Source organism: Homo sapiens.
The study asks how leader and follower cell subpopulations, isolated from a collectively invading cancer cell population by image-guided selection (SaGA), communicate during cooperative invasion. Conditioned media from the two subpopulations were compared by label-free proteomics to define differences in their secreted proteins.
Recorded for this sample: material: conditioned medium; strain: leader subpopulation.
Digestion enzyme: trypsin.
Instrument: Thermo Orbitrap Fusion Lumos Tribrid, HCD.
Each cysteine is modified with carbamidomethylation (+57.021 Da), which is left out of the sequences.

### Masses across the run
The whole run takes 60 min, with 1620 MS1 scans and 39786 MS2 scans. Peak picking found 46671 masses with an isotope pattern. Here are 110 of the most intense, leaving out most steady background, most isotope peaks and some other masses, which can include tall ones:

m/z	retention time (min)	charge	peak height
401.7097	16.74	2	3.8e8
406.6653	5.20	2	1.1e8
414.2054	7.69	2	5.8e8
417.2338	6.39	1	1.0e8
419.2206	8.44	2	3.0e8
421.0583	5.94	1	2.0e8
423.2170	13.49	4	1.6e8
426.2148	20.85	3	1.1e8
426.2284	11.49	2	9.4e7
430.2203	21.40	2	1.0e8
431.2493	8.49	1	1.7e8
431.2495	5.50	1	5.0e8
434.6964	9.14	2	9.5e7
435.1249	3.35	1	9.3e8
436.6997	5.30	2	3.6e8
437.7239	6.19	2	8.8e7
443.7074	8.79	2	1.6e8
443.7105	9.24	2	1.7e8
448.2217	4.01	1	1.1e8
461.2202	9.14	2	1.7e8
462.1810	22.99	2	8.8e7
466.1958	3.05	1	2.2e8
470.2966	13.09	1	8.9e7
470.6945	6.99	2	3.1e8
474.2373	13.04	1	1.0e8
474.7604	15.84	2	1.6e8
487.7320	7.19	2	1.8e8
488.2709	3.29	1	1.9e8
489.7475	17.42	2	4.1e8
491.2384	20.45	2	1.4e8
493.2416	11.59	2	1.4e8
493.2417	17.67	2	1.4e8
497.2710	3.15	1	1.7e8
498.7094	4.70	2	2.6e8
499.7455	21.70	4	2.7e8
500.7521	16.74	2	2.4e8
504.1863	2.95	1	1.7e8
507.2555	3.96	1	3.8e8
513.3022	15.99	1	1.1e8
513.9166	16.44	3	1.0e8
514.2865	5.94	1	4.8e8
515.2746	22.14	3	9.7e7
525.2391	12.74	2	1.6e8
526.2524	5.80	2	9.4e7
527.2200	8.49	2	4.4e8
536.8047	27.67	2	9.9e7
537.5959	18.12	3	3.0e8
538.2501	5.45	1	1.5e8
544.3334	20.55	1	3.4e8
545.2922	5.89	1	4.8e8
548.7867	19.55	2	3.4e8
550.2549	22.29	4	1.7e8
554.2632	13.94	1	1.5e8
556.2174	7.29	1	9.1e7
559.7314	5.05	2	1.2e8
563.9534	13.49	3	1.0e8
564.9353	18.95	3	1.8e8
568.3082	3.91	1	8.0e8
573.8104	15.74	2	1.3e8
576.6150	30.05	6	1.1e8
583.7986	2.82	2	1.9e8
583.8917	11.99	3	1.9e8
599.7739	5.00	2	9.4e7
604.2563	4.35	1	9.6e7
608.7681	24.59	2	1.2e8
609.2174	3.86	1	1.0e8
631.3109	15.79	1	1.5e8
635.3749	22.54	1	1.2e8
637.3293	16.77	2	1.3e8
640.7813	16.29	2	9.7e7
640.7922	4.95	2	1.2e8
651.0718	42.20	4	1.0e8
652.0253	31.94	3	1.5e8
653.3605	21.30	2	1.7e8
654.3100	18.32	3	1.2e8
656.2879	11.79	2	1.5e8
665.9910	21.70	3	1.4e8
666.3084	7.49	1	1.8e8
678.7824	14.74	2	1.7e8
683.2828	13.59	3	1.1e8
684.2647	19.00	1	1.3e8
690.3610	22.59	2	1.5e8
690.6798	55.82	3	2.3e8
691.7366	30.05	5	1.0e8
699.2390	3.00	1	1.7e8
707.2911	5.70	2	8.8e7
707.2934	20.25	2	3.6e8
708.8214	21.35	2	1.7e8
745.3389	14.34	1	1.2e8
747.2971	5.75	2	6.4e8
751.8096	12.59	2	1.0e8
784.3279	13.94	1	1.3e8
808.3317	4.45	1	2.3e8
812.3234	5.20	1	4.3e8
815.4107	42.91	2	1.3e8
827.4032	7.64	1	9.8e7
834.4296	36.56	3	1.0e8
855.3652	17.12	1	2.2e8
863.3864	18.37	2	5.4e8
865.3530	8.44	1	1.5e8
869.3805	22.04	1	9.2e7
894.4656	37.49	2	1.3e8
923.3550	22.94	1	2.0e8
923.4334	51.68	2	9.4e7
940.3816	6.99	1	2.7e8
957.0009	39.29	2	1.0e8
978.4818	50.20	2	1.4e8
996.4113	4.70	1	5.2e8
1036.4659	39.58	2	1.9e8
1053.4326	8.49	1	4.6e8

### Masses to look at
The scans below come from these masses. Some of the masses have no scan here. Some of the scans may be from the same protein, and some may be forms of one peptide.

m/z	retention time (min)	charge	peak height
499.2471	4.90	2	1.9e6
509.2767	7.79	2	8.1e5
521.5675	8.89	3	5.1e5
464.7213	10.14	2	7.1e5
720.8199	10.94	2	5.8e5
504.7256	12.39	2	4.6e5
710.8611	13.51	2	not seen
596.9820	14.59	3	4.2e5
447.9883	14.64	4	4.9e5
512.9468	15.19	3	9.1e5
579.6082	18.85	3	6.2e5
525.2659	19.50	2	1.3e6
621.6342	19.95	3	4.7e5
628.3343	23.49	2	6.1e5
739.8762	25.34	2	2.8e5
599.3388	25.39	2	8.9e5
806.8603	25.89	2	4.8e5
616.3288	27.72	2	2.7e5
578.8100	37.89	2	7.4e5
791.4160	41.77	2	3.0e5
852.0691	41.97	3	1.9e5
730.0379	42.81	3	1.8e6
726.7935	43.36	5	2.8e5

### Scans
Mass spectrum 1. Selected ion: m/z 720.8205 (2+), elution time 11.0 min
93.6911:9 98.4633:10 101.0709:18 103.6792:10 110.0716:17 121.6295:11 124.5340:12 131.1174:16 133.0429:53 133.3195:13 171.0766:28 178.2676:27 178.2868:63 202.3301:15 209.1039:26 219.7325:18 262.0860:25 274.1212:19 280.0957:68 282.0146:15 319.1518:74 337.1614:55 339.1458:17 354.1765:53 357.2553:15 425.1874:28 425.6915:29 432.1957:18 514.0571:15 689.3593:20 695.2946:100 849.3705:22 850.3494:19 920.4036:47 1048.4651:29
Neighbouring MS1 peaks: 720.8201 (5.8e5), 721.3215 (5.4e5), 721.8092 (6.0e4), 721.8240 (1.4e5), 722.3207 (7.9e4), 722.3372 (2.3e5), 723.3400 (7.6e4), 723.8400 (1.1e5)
Proposed sequence: HAQPTCPGAQLCT (firm, 99%)
Protein: Fatty acid synthase (FASN, P49327)
Marked peaks: b(6) = 695.29, b(3)-H2O = 319.15, y(2) = 280.10, b(3) = 337.16, immonium C(cam) = 133.04, PGAQ internal = 354.18, b(9) = 920.40, b(10) = 1048.47, b(8)²⁺ isotope = 425.69, b(8)²⁺ = 425.19, b(2) = 209.10, y(2)-H2O = 262.09, b(8) = 849.37, LC internal = 274.12, immonium Q = 101.07, b(6)-H2O²⁺ = 339.15, immonium H = 110.07

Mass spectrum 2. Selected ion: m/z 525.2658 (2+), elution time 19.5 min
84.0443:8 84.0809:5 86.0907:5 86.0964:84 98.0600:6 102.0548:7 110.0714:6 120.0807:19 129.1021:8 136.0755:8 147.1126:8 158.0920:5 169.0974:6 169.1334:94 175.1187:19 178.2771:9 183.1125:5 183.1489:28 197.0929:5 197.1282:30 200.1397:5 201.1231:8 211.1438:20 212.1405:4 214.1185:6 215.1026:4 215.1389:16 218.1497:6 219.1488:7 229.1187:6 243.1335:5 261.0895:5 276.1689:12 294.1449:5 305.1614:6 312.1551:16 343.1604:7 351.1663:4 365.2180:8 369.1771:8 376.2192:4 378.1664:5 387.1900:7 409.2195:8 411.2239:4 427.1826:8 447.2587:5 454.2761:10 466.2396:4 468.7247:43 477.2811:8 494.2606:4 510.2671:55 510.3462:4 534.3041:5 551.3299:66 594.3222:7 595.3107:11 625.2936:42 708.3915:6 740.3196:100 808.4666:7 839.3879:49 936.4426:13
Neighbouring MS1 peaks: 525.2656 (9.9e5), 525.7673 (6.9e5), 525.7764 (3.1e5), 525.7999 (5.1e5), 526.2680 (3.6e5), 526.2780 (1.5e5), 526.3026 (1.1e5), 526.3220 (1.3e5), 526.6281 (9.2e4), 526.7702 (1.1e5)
Proposed sequence: LPVDDTSFR (firm, 99%)
Protein: Fatty acid synthase (FASN, P49327)
Marked peaks: y(6) = 740.32, PV-CO internal = 169.13, immonium L/I = 86.10, y(4) = 510.27, y(7) = 839.39, y(8)²⁺ = 468.72, y(5) = 625.29, PV internal = 197.13, a(2) = 183.15, b(2) = 211.14, immonium F = 120.08, y(1) = 175.12, PVD internal = 312.16, y(8) = 936.44, PVDD internal = 427.18, y(3) = 409.22, y(2)-NH3 = 305.16, y(1)-NH3 = 158.09, VD internal = 215.10

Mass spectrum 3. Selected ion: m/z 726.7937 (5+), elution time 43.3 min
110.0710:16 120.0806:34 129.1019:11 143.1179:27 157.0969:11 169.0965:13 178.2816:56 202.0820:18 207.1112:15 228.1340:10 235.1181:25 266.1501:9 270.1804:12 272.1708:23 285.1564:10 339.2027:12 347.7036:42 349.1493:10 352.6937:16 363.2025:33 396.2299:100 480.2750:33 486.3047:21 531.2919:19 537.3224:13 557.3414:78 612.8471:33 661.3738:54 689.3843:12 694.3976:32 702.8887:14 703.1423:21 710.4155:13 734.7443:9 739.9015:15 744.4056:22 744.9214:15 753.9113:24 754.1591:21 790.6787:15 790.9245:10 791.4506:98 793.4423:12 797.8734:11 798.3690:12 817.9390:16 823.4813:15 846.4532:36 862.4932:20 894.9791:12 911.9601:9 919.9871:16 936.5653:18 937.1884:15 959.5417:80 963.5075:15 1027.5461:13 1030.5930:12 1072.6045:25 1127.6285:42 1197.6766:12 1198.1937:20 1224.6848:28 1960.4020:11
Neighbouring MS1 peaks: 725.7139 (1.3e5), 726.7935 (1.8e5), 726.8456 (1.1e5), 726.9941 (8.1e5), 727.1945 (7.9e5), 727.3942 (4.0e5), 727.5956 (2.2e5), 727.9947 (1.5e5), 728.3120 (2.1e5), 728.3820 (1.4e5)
Proposed sequence: VGINSFGFGGSNVHIILRPNTQPPPAPAPHATLPR (good, 90%)
Protein: Fatty acid synthase (FASN, P49327)
Marked peaks: y(7)²⁺ = 396.23, y(7) = 791.45, y(9) = 959.54, y(5) = 557.34, y(13)²⁺ = 661.37, y(11) = 1127.63, y(6)²⁺ = 347.70, immonium F = 120.08, y(9)²⁺ = 480.28, y(12)²⁺ = 612.85, PPPA internal = 363.20, y(6) = 694.40, y(12) = 1224.68, PH internal = 235.12, y(20)²⁺ = 1072.60, y(2) = 272.17, y(4) = 486.30, y(8) = 862.49, PPPAPA internal = 531.29, NS internal = 202.08, immonium H = 110.07, PA internal = 169.10, y(22)²⁺ = 1197.68, y(10) = 1030.59, b(3) = 270.18, b(2) = 157.10, a(2) = 129.10, GIN internal = 285.16, NSF internal = 349.15, IN internal = 228.13, PPA internal = 266.15

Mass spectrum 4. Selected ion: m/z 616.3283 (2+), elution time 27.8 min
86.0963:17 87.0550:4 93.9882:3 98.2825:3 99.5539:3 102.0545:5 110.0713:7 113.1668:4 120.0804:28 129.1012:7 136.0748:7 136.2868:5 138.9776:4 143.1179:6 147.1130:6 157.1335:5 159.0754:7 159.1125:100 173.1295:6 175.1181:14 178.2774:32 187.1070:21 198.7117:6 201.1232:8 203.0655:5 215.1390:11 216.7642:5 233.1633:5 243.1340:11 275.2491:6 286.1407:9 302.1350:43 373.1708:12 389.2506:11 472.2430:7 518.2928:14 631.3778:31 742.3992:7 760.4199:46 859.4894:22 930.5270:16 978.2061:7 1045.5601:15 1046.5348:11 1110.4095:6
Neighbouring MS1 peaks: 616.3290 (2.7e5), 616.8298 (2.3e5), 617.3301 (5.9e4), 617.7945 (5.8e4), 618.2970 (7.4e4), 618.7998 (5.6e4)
Proposed sequence: SVDAVEIETLR (firm, 99%)
Protein: General transcription factor II-I (GTF2I, P78347)
Marked peaks: a(2) = 159.11, y(6) = 760.42, b(3) = 302.14, y(5) = 631.38, y(7) = 859.49, b(2) = 187.11, immonium L/I = 86.10, y(8) = 930.53, y(9) = 1045.56, y(4) = 518.29, y(1) = 175.12, b(4) = 373.17, EI internal = 243.13, TL internal = 215.14, y(3) = 389.25, VDA internal = 286.14, b(5) = 472.24, immonium E = 102.05

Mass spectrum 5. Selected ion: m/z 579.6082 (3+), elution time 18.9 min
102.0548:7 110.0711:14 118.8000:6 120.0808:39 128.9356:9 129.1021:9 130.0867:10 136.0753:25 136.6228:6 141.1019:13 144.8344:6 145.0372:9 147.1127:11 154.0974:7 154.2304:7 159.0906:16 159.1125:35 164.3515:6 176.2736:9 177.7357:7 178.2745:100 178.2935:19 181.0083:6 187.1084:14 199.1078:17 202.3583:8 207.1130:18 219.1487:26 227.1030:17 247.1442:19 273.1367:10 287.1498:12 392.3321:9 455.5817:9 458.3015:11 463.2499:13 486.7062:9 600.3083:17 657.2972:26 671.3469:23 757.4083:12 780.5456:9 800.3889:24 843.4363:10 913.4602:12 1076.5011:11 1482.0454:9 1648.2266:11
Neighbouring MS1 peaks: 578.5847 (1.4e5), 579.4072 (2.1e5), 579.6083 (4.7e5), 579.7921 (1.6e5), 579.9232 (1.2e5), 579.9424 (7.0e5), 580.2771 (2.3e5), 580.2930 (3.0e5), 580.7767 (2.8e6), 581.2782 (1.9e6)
Proposed sequence: APESFEYIEAHGTGTK (good, 90%)
Protein: Fatty acid synthase (FASN, P49327)
Marked peaks: immonium F = 120.08, b(12)-H2O²⁺ = 657.30, immonium Y = 136.08, y(8) = 800.39, y(7) = 671.35, y(6) = 600.31, immonium H = 110.07, y(5) = 463.25, a(2) = 141.10, y(1) = 147.11, y(1)-NH3 = 130.09, y(1)-H2O = 129.10, immonium E = 102.05

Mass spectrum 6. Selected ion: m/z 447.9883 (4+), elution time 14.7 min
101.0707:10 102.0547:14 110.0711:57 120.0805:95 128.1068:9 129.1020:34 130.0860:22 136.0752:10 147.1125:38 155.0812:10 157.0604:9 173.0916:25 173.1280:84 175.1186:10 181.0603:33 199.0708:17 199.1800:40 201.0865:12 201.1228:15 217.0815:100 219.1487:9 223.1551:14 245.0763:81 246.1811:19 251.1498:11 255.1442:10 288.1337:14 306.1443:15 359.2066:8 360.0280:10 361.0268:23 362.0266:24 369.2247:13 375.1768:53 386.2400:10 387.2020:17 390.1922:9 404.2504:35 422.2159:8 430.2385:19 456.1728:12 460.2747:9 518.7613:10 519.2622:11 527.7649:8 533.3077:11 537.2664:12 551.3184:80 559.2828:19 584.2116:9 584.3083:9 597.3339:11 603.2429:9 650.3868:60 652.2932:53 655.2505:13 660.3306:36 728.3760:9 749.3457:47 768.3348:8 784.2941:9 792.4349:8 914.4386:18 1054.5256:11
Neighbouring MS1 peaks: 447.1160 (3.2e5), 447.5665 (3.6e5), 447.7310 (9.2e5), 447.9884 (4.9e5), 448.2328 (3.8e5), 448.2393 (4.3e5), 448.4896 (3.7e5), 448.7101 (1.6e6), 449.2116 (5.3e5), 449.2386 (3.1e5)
Proposed sequence: TVAGGVHISGLHTESAPR (good, 90%)
Protein: Fatty acid synthase (FASN, P49327)
Marked peaks: a(2) = 173.13, immonium H = 110.07, y(6) = 660.33, y(5) = 559.28, y(4) = 430.24, b(2) = 201.12, immonium E = 102.05, y(10) = 1054.53, y(10)-H2O²⁺ isotope = 519.26, y(1) = 175.12, y(2)-NH3 = 255.14, y(10)-H2O²⁺ = 518.76, y(7)-H2O²⁺ = 390.19, y(11)²⁺ = 584.31, y(10)²⁺ = 527.76, b(8)-H2O²⁺ = 359.21

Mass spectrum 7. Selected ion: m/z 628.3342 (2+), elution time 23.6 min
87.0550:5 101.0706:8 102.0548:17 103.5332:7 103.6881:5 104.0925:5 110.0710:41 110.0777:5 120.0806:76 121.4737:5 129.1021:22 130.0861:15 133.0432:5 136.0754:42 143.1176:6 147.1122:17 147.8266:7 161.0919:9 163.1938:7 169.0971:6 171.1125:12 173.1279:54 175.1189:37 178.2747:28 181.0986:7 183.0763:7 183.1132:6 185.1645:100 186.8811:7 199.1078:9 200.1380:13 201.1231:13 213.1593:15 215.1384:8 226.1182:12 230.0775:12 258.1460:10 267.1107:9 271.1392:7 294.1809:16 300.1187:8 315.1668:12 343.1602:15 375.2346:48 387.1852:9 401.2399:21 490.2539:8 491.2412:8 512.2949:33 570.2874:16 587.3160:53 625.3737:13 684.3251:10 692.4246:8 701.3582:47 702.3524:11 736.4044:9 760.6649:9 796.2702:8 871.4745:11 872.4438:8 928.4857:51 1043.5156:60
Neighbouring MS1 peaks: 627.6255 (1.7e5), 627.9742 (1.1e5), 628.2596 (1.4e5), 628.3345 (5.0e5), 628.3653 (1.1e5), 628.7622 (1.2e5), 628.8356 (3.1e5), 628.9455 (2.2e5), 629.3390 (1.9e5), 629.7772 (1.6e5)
Proposed sequence: IVDGGINPDSLR (firm, 99%)
Protein: Fatty acid synthase (FASN, P49327)
Marked peaks: a(2) = 185.16, y(10) = 1043.52, y(5) = 587.32, y(9) = 928.49, y(3) = 375.23, y(6) = 701.36, y(1) = 175.12, y(5)-NH3 = 570.29, b(2) = 213.16, DGGI internal = 343.16, DGG internal = 230.08, y(8) = 871.47, y(6)-NH3 = 684.33, PDS internal = 300.12, immonium N = 87.06

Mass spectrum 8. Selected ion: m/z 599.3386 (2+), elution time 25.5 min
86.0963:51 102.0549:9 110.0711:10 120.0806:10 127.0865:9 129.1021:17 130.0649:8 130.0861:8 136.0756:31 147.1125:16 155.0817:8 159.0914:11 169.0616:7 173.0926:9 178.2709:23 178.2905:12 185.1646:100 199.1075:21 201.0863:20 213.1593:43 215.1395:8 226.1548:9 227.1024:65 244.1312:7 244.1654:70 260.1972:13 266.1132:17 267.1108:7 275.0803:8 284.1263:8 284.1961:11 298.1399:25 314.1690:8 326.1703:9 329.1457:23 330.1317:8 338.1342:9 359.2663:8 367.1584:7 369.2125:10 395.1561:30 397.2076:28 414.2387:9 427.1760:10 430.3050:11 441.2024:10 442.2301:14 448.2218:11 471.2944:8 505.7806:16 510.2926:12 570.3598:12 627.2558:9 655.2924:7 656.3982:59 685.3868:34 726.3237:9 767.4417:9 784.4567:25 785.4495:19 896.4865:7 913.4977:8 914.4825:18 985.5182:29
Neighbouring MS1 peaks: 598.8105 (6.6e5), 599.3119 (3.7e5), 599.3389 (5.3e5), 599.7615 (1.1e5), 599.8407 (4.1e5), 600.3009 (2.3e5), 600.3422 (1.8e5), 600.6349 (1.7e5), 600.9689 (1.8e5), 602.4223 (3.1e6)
Proposed sequence: VLAEEPEAVLK (firm, 99%)
Protein: Fatty acid synthase (FASN, P49327)
Marked peaks: a(2) = 185.16, y(6) = 656.40, immonium L/I = 86.10, b(2) = 213.16, y(9) = 985.52, PEAV internal = 397.21, PEA internal = 298.14, y(7) = 785.45, y(8) = 914.48, y(1)-H2O = 129.10, y(1) = 147.11, y(2) = 260.20, PEAVL internal = 510.29, b(3) = 284.20, y(4) = 430.31, immonium E = 102.05, y(1)-NH3 = 130.09, LAE internal = 314.17, y(3) = 359.27, AEE internal = 330.13

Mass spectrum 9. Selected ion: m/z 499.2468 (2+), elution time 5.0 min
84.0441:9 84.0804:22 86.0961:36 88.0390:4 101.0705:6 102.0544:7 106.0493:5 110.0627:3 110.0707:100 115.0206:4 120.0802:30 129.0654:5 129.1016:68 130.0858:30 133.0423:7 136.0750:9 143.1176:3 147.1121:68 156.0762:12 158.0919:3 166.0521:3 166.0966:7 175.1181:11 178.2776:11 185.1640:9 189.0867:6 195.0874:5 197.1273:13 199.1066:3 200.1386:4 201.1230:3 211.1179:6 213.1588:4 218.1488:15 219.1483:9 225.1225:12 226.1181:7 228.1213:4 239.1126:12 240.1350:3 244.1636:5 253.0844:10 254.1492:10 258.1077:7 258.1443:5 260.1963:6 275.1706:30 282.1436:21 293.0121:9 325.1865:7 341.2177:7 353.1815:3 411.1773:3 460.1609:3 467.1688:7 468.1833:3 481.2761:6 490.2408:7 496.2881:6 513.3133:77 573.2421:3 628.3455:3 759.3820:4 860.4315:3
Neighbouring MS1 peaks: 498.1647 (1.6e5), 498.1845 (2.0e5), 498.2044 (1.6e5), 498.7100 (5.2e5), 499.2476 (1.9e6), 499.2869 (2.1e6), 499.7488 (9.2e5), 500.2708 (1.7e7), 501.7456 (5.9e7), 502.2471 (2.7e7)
Proposed sequence: HTMDPQLR (firm, 98%)
Protein: Fatty acid synthase (FASN, P49327)
Marked peaks: immonium H = 110.07, y(4) = 513.31, immonium L/I = 86.10, b(2) = 239.11, y(1) = 175.12, immonium Q-NH3 = 84.04, p-H2O²⁺ = 490.24, b(4)-H2O = 467.17, y(4)-NH3 = 496.29, a(2) = 211.12, immonium Q = 101.07, y(6) = 759.38, immonium D = 88.04, y(7) = 860.43, y(1)-NH3 = 158.09, y(5) = 628.35

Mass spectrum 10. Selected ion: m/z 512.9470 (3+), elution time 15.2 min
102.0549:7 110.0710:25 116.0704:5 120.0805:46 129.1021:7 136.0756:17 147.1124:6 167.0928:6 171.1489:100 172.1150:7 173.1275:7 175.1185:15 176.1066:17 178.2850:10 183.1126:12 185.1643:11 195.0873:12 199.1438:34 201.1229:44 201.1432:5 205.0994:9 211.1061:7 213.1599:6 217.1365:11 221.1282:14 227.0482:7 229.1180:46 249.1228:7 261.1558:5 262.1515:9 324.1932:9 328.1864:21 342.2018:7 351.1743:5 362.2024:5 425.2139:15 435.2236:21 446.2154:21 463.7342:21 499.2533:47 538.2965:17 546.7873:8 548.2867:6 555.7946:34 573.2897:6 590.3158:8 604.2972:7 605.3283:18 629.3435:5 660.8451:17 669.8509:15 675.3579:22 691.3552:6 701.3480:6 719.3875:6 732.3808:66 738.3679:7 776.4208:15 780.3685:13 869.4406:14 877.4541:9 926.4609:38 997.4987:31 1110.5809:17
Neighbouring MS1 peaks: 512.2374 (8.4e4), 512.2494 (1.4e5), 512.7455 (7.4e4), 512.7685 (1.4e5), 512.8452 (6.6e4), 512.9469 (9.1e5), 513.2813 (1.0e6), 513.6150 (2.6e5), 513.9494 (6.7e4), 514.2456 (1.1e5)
Proposed sequence: VVEVLAGHGHLYSR (firm, 99%)
Protein: Fatty acid synthase (FASN, P49327)
Marked peaks: a(2) = 171.15, y(6) = 732.38, y(9)²⁺ = 499.25, VE internal = 229.12, VE-CO internal = 201.12, y(8) = 926.46, b(2) = 199.14, y(10)²⁺ = 555.79, y(9) = 997.50, immonium H = 110.07, y(5) = 675.36, y(7)²⁺ = 435.22, b(3) = 328.19, y(8)²⁺ = 463.73, y(11)²⁺ = 605.33, y(4) = 538.30, immonium Y = 136.08, y(12)-H2O²⁺ = 660.85, y(10) = 1110.58, y(3) = 425.21, y(1) = 175.12, y(12)²⁺ = 669.85, y(7) = 869.44, GH internal = 195.09, VL-CO internal = 185.16, EVL-H2O internal = 324.19, y(2) = 262.15, y(10)-H2O²⁺ = 546.79, EVL internal = 342.20, immonium E = 102.05, VE-H2O internal = 211.11, GH-CO internal = 167.09, y(13)²⁺ = 719.39, VL internal = 213.16, b(12)-H2O²⁺ = 629.34

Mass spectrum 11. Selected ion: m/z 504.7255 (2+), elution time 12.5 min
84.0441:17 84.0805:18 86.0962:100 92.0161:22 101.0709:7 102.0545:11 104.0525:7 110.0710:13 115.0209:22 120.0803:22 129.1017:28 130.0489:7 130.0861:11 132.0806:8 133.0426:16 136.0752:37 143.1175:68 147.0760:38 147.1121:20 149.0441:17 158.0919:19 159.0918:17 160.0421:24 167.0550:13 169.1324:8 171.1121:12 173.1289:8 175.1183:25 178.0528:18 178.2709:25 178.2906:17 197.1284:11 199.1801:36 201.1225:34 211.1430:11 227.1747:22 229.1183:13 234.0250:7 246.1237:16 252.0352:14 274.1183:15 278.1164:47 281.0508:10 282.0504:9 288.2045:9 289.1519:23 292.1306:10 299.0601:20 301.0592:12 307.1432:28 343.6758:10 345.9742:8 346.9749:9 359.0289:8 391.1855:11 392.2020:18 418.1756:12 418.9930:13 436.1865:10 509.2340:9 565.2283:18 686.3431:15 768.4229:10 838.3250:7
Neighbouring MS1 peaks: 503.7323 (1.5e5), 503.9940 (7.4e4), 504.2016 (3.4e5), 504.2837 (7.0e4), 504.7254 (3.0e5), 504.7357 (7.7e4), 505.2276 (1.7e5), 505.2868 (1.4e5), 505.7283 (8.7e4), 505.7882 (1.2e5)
Proposed sequence: GLSWEECK (fair, 80%)
Protein: Fatty acid synthase (FASN, P49327), if the peptide is right
Marked peaks: immonium L/I = 86.10, a(2) = 143.12, y(2) = 307.14, y(1)-H2O = 129.10, y(1) = 147.11, y(4) = 565.23, immonium K-NH3 = 84.08, immonium W = 159.09, immonium E-H2O = 84.04, immonium C(cam) = 133.04, y(3)-H2O = 418.18, b(2) = 171.11, y(1)-NH3 = 130.09, immonium E = 102.05, y(3) = 436.19

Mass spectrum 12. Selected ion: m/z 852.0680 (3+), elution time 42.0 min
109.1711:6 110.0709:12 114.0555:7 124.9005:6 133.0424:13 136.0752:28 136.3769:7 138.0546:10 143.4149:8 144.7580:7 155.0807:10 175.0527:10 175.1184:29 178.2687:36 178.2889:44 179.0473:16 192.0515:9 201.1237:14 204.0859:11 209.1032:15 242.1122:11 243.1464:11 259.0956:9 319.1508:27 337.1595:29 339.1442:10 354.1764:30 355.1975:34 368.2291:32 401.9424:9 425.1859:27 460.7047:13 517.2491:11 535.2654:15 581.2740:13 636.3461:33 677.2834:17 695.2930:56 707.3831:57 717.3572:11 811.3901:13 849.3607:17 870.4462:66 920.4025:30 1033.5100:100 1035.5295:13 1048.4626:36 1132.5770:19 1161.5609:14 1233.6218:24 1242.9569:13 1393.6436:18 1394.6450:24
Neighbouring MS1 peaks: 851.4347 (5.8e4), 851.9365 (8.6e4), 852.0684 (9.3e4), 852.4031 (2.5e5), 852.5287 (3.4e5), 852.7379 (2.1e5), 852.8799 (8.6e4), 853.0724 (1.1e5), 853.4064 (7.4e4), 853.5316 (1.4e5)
Relative to scan 1, the neutral mass is about 1113.56 Da heavier. Recurring here: that scan's b(2), b(3), b(6), b(8), b(8)²⁺, b(9) and b(10). Shifted by that mass: that scan's y(2) to 1393.64 (y(11) here).
Proposed sequence: HAQPTCPGAQLCTVYYASLNFR (firm, 99%)
Protein: Fatty acid synthase (FASN, P49327)
Marked peaks: y(8) = 1033.51, y(7) = 870.45, y(6) = 707.38, b(6) = 695.29, b(10) = 1048.46, y(5) = 636.35, b(9) = 920.40, PGAQ internal = 354.18, b(3) = 337.16, y(1) = 175.12, immonium Y = 136.08, b(3)-H2O = 319.15, b(8)²⁺ = 425.19, y(11) isotope = 1394.65, y(10) = 1233.62, y(9) = 1132.58, y(11) = 1393.64, b(8) = 849.36, b(6)-H2O = 677.28, b(2) = 209.10, b(5) = 535.27, TV internal = 201.12, b(11)²⁺ = 581.27, b(9)²⁺ = 460.70, immonium C(cam) = 133.04, immonium H = 110.07, b(6)-H2O²⁺ = 339.14, PG internal = 155.08

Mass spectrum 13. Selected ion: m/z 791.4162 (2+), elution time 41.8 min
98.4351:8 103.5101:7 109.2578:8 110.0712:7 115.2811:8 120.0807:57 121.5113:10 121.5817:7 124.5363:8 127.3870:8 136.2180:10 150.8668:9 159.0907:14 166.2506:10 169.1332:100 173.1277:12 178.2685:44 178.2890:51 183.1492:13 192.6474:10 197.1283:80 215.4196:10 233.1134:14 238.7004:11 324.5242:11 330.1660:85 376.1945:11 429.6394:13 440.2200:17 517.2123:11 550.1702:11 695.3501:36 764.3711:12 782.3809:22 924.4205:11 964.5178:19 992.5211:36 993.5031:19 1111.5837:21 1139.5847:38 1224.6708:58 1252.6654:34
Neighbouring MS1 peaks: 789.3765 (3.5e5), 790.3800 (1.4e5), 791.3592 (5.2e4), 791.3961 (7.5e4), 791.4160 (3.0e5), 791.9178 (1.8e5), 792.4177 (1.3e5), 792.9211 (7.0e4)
Proposed sequence: RPTPQDSPIFLPVD (firm, 99%)
Protein: Fatty acid synthase (FASN, P49327)
Marked peaks: y(3) = 330.17, a(11) = 1224.67, immonium F = 120.08, b(10) = 1139.58, b(9) = 992.52, b(6) = 695.35, b(11) = 1252.67, b(7) = 782.38, a(10) = 1111.58, a(9) = 964.52, b(8)²⁺ = 440.22, y(2) = 233.11, b(7)-H2O = 764.37

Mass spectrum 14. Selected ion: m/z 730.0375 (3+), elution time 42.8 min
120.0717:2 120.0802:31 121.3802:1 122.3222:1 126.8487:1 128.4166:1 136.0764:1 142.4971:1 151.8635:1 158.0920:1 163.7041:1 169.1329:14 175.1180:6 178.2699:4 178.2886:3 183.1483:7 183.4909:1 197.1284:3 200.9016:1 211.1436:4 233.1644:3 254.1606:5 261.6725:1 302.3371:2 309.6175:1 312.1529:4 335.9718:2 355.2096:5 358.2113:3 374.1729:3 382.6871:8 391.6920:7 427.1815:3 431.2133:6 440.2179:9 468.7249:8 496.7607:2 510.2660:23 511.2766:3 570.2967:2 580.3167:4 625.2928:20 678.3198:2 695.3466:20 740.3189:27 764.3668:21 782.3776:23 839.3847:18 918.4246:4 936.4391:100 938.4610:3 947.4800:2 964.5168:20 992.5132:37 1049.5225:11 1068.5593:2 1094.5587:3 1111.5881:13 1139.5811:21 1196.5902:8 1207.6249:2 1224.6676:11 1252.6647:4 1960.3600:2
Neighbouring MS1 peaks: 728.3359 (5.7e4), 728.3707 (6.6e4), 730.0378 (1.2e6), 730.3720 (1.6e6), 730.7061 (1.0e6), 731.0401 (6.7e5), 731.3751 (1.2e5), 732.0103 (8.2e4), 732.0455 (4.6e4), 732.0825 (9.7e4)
Relative to scan 13, the neutral mass is about 606.27 Da heavier. Shared peaks include scan 13's b(6), b(7), b(8)²⁺, b(9), b(10) and b(11). Moved by the same mass: that scan's y(2) to 839.38 (y(7) here), y(3) to 936.44 (y(8) here).
Proposed sequence: RPTPQDSPIFLPVDDTSFR (firm, 99%)
Protein: Fatty acid synthase (FASN, P49327)
Marked peaks: y(8) = 936.44, b(9) = 992.51, immonium F = 120.08, y(6) = 740.32, b(7) = 782.38, y(4) = 510.27, b(10) = 1139.58, b(7)-H2O = 764.37, y(5) = 625.29, b(6) = 695.35, a(9) = 964.52, y(7) = 839.38, PV-CO internal = 169.13, a(10) = 1111.59, a(11) = 1224.67, y(9) = 1049.52, b(8)²⁺ = 440.22, y(8)²⁺ = 468.72, y(10) = 1196.59, b(7)-H2O²⁺ = 382.69, PI-CO internal = 183.15, b(7)²⁺ = 391.69, b(8)-H2O²⁺ = 431.21, y(1) = 175.12, b(2) = 254.16, b(3) = 355.21, b(11) = 1252.66, b(5) = 580.32, y(8)-H2O = 918.42, PI internal = 211.14, PVD internal = 312.15, PV internal = 197.13, p²⁺ = 1094.56, PIF internal = 358.21, PVDD internal = 427.18, b(9)²⁺ = 496.76, b(6)-NH3 = 678.32, b(10)²⁺ = 570.30, y(1)-NH3 = 158.09

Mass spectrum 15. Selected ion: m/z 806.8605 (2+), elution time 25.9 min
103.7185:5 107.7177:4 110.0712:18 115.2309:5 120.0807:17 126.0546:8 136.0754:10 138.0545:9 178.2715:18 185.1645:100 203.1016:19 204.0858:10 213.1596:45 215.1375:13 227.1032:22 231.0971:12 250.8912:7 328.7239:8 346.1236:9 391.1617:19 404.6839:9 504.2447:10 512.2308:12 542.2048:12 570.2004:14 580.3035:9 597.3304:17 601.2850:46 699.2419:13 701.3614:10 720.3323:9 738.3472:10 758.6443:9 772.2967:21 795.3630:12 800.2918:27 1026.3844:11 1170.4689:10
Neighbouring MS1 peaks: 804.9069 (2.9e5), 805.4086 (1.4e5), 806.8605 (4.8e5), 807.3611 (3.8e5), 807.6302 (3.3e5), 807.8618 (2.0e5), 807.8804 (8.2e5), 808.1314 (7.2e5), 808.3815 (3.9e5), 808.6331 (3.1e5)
Proposed sequence: VLTEDEMGHPEIGDA (good, 90%)
Protein: Farnesyl pyrophosphate synthase (FDPS, P14324)
Marked peaks: a(2) = 185.16, y(6) = 601.29, b(2) = 213.16, PE internal = 227.10, TE-CO internal = 203.10, immonium H = 110.07, LT internal = 215.14, TE internal = 231.10, y(8) = 795.36, y(11) = 1170.47, y(7) = 738.35, y(7)-H2O = 720.33, TED internal = 346.12

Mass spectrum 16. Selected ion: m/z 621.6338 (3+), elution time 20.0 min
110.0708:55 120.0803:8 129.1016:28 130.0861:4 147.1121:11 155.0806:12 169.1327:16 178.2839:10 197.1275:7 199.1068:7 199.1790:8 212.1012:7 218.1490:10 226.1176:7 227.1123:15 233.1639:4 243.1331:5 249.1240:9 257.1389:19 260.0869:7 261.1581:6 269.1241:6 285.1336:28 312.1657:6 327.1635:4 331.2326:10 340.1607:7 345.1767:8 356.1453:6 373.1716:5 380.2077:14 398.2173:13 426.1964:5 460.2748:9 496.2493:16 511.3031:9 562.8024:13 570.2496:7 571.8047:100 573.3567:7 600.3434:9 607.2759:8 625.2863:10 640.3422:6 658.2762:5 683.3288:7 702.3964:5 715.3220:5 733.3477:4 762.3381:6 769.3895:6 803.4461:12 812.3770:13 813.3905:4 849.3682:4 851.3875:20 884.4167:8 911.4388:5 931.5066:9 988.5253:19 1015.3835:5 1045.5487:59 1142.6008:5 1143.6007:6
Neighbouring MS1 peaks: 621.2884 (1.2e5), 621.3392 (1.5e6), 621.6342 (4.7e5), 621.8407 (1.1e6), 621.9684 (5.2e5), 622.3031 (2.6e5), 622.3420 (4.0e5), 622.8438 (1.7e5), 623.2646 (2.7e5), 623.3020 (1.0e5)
Proposed sequence: HFLLEEDKPEEPTAHA (firm, 99%)
Protein: Fatty acid synthase (FASN, P49327)
Marked peaks: immonium H = 110.07, b(2) = 285.13, y(8) = 851.39, a(2) = 257.14, y(5) = 496.25, y(2) = 227.11, b(3)-H2O = 380.21, b(3) = 398.22, y(6) = 625.29, b(4) = 511.30, b(7) = 884.42, y(6)-H2O = 607.28, immonium F = 120.08, PEE internal = 356.15, b(5) = 640.34, b(6) = 769.39, y(8)²⁺ = 426.20, EDK internal = 373.17, y(13)²⁺ = 733.35

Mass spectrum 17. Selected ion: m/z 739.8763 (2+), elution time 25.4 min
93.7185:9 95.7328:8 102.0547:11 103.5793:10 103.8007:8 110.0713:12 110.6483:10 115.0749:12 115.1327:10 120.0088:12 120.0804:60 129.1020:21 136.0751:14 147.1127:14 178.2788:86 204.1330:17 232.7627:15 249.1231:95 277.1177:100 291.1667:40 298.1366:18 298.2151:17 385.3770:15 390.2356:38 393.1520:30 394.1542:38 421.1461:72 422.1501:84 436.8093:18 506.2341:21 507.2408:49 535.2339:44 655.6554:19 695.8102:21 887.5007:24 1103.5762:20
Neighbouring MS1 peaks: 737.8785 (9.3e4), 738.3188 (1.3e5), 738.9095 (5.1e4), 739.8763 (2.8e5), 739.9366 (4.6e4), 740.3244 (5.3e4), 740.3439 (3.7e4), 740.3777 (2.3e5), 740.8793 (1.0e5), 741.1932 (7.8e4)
Proposed sequence: FEVSENGNLVVSGK (firm, 99%)
Protein: Fatty acid synthase (FASN, P49327)
Marked peaks: b(2) = 277.12, a(2) = 249.12, immonium F = 120.08, y(3) = 291.17, y(4) = 390.24, y(9) = 887.50, y(1)-H2O = 129.10, y(11) = 1103.58, y(2) = 204.13, y(1) = 147.11, immonium E = 102.05

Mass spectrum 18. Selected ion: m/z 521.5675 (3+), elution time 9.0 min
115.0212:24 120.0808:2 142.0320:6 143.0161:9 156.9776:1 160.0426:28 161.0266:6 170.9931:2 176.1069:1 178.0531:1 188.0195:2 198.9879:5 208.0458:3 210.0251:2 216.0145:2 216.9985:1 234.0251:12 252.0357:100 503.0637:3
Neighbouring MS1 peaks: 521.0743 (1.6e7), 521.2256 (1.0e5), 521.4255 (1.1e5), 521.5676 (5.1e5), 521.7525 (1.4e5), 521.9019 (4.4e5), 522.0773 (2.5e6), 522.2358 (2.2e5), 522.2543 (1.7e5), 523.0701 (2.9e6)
Proposed sequence: no confident match

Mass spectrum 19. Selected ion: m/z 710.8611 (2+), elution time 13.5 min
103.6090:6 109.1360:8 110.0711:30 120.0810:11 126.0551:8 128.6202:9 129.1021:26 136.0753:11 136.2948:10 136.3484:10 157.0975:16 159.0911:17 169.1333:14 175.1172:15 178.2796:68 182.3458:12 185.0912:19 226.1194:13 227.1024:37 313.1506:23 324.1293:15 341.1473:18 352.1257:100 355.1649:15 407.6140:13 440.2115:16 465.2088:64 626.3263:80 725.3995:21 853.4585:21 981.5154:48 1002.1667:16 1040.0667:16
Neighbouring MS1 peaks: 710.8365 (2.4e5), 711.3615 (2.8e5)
Proposed sequence: GGPEVQQVPAGERP (good, 90%)
Protein: Fatty acid synthase (FASN, P49327)
Marked peaks: y(6) = 626.33, y(9) = 981.52, a(4) = 313.15, y(8) = 853.46, y(7) = 725.40, b(4) = 341.15, b(5) = 440.21, PAGE internal = 355.16, PAG internal = 226.12

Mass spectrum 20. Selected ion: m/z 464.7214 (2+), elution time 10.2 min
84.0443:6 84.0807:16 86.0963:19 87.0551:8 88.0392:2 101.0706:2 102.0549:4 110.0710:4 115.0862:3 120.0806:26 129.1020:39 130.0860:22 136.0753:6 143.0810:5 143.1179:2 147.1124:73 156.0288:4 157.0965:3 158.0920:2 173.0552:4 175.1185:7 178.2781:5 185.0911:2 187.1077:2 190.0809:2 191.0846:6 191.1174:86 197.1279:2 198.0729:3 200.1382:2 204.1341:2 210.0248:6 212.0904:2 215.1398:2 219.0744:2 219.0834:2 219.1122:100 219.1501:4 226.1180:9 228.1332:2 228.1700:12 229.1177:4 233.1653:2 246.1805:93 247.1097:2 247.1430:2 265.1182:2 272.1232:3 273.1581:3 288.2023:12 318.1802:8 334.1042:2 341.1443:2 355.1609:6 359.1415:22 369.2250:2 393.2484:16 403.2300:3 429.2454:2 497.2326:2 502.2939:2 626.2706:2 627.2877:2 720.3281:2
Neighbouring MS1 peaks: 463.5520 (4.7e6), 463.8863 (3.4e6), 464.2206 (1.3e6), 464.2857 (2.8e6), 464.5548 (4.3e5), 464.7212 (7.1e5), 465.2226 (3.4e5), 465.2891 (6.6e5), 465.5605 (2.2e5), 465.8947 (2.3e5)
Proposed sequence: VGDPQELNG (tentative, 60%)
Protein: Fatty acid synthase (FASN, P49327), if the peptide is right
Marked peaks: a(2) = 129.10, immonium L/I = 86.10, immonium N = 87.06, immonium E-H2O = 84.04, y(2)-NH3 = 173.06, immonium E = 102.05, b(3) = 272.12, b(2) = 157.10, y(2) = 190.08, b(6) = 626.27, immonium D = 88.04, b(5) = 497.23, immonium Q = 101.07

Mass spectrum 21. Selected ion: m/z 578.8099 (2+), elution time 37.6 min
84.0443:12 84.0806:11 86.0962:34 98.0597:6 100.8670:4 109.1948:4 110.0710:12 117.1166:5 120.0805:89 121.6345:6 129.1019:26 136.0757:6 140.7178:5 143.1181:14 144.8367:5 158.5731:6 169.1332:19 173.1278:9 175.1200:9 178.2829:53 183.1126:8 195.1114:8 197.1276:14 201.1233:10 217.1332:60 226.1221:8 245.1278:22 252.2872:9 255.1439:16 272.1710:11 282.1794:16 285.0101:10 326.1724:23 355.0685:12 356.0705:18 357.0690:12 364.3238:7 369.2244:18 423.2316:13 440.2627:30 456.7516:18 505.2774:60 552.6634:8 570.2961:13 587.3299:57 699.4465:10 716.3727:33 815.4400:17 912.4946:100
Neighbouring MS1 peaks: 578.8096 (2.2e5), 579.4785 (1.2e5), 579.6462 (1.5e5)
Proposed sequence: FPPVEFPAPR (firm, 99%)
Protein: Fatty acid synthase (FASN, P49327)
Marked peaks: y(8) = 912.49, immonium F = 120.08, y(9)²⁺ = 505.28, a(2) = 217.13, y(5) = 587.33, y(6) = 716.37, y(4) = 440.26, PVE internal = 326.17, b(2) = 245.13, PV-CO internal = 169.13, y(8)²⁺ = 456.75, y(7) = 815.44, y(2)-NH3 = 255.14, PV internal = 197.13, b(5) = 570.30, immonium E-H2O = 84.04, y(2) = 272.17, y(1) = 175.12, PP internal = 195.11

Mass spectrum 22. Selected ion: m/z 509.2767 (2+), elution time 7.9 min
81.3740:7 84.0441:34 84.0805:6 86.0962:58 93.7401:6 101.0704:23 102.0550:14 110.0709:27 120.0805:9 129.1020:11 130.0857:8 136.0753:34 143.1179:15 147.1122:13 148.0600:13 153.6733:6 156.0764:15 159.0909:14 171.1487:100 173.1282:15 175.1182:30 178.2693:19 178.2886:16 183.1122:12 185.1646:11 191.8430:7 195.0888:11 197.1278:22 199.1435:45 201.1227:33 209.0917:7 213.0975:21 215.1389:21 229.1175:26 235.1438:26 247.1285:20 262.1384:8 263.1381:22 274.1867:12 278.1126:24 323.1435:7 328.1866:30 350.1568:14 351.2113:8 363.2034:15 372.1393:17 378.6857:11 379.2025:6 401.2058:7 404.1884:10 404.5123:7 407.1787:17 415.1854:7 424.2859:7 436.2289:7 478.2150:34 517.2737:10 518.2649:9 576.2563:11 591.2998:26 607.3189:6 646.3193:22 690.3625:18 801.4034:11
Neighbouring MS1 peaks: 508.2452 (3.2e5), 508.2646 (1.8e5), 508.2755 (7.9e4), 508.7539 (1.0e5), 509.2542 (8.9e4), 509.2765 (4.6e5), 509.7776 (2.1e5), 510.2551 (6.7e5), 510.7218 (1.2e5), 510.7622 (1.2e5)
Compared with scan 10, this peptide measures about 519.28 Da lighter. Shared peaks include that scan's b(2) and b(3). Shifted by that mass: that scan's y(5) to 156.08 (y(1) here), y(6) to 213.10 (y(2) here), y(7) to 350.16 (y(3) here), y(8) to 407.18 (y(4) here), y(9) to 478.22 (y(5) here).
Proposed sequence: VVEVLAGHGH (firm, 99%)
Protein: Fatty acid synthase (FASN, P49327)
Marked peaks: a(2) = 171.15, immonium L/I = 86.10, b(2) = 199.14, y(5) = 478.22, immonium E-H2O = 84.04, b(3) = 328.19, immonium H = 110.07, y(6) = 591.30, y(2) = 213.10, y(7) = 690.36, y(4) = 407.18, y(1) = 156.08, immonium E = 102.06, y(3) = 350.16, y(8)-H2O = 801.40, y(2)-H2O = 195.09, AGHG internal = 323.14, y(8)-H2O²⁺ = 401.21

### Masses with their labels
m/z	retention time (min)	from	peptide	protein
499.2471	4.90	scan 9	HTMDPQLR	FASN
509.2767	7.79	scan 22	VVEVLAGHGH	FASN
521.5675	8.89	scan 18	no label	-
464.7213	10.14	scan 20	VGDPQELNG (uncertain)	FASN, if the peptide is right
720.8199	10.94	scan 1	HAQPTCPGAQLCT	FASN
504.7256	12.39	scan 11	GLSWEECK (uncertain)	FASN, if the peptide is right
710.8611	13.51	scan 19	GGPEVQQVPAGERP	FASN
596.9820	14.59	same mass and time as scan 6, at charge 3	TVAGGVHISGLHTESAPR	FASN
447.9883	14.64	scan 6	TVAGGVHISGLHTESAPR	FASN
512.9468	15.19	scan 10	VVEVLAGHGHLYSR	FASN
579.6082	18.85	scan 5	APESFEYIEAHGTGTK	FASN
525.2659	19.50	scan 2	LPVDDTSFR	FASN
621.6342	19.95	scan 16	HFLLEEDKPEEPTAHA	FASN
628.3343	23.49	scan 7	IVDGGINPDSLR	FASN
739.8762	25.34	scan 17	FEVSENGNLVVSGK	FASN
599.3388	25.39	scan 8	VLAEEPEAVLK	FASN
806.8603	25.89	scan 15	VLTEDEMGHPEIGDA	FDPS
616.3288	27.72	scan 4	SVDAVEIETLR	GTF2I
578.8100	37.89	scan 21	FPPVEFPAPR	FASN
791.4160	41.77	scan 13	RPTPQDSPIFLPVD	FASN
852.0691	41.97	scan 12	HAQPTCPGAQLCTVYYASLNFR	FASN
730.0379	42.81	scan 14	RPTPQDSPIFLPVDDTSFR	FASN
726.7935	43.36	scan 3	VGINSFGFGGSNVHIILRPNTQPPPAPAPHATLPR	FASN

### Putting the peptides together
- Scans 1, 2, 3, 5, 6, 7, 8, 9, 10, 12, 13, 14, 16, 17, 19, 21 and 22: 17 peptides of Fatty acid synthase (FASN, P49327). These scans cover residues 73-80, 90-101, 283-298, 388-422, 478-491, 816-825, 944-957, 1087-1104, 1242-1255, 1405-1423, 1516-1531, 1553-1574 and 1856-1866 of its 2511 residues. Scans 11 and 20 may belong here too.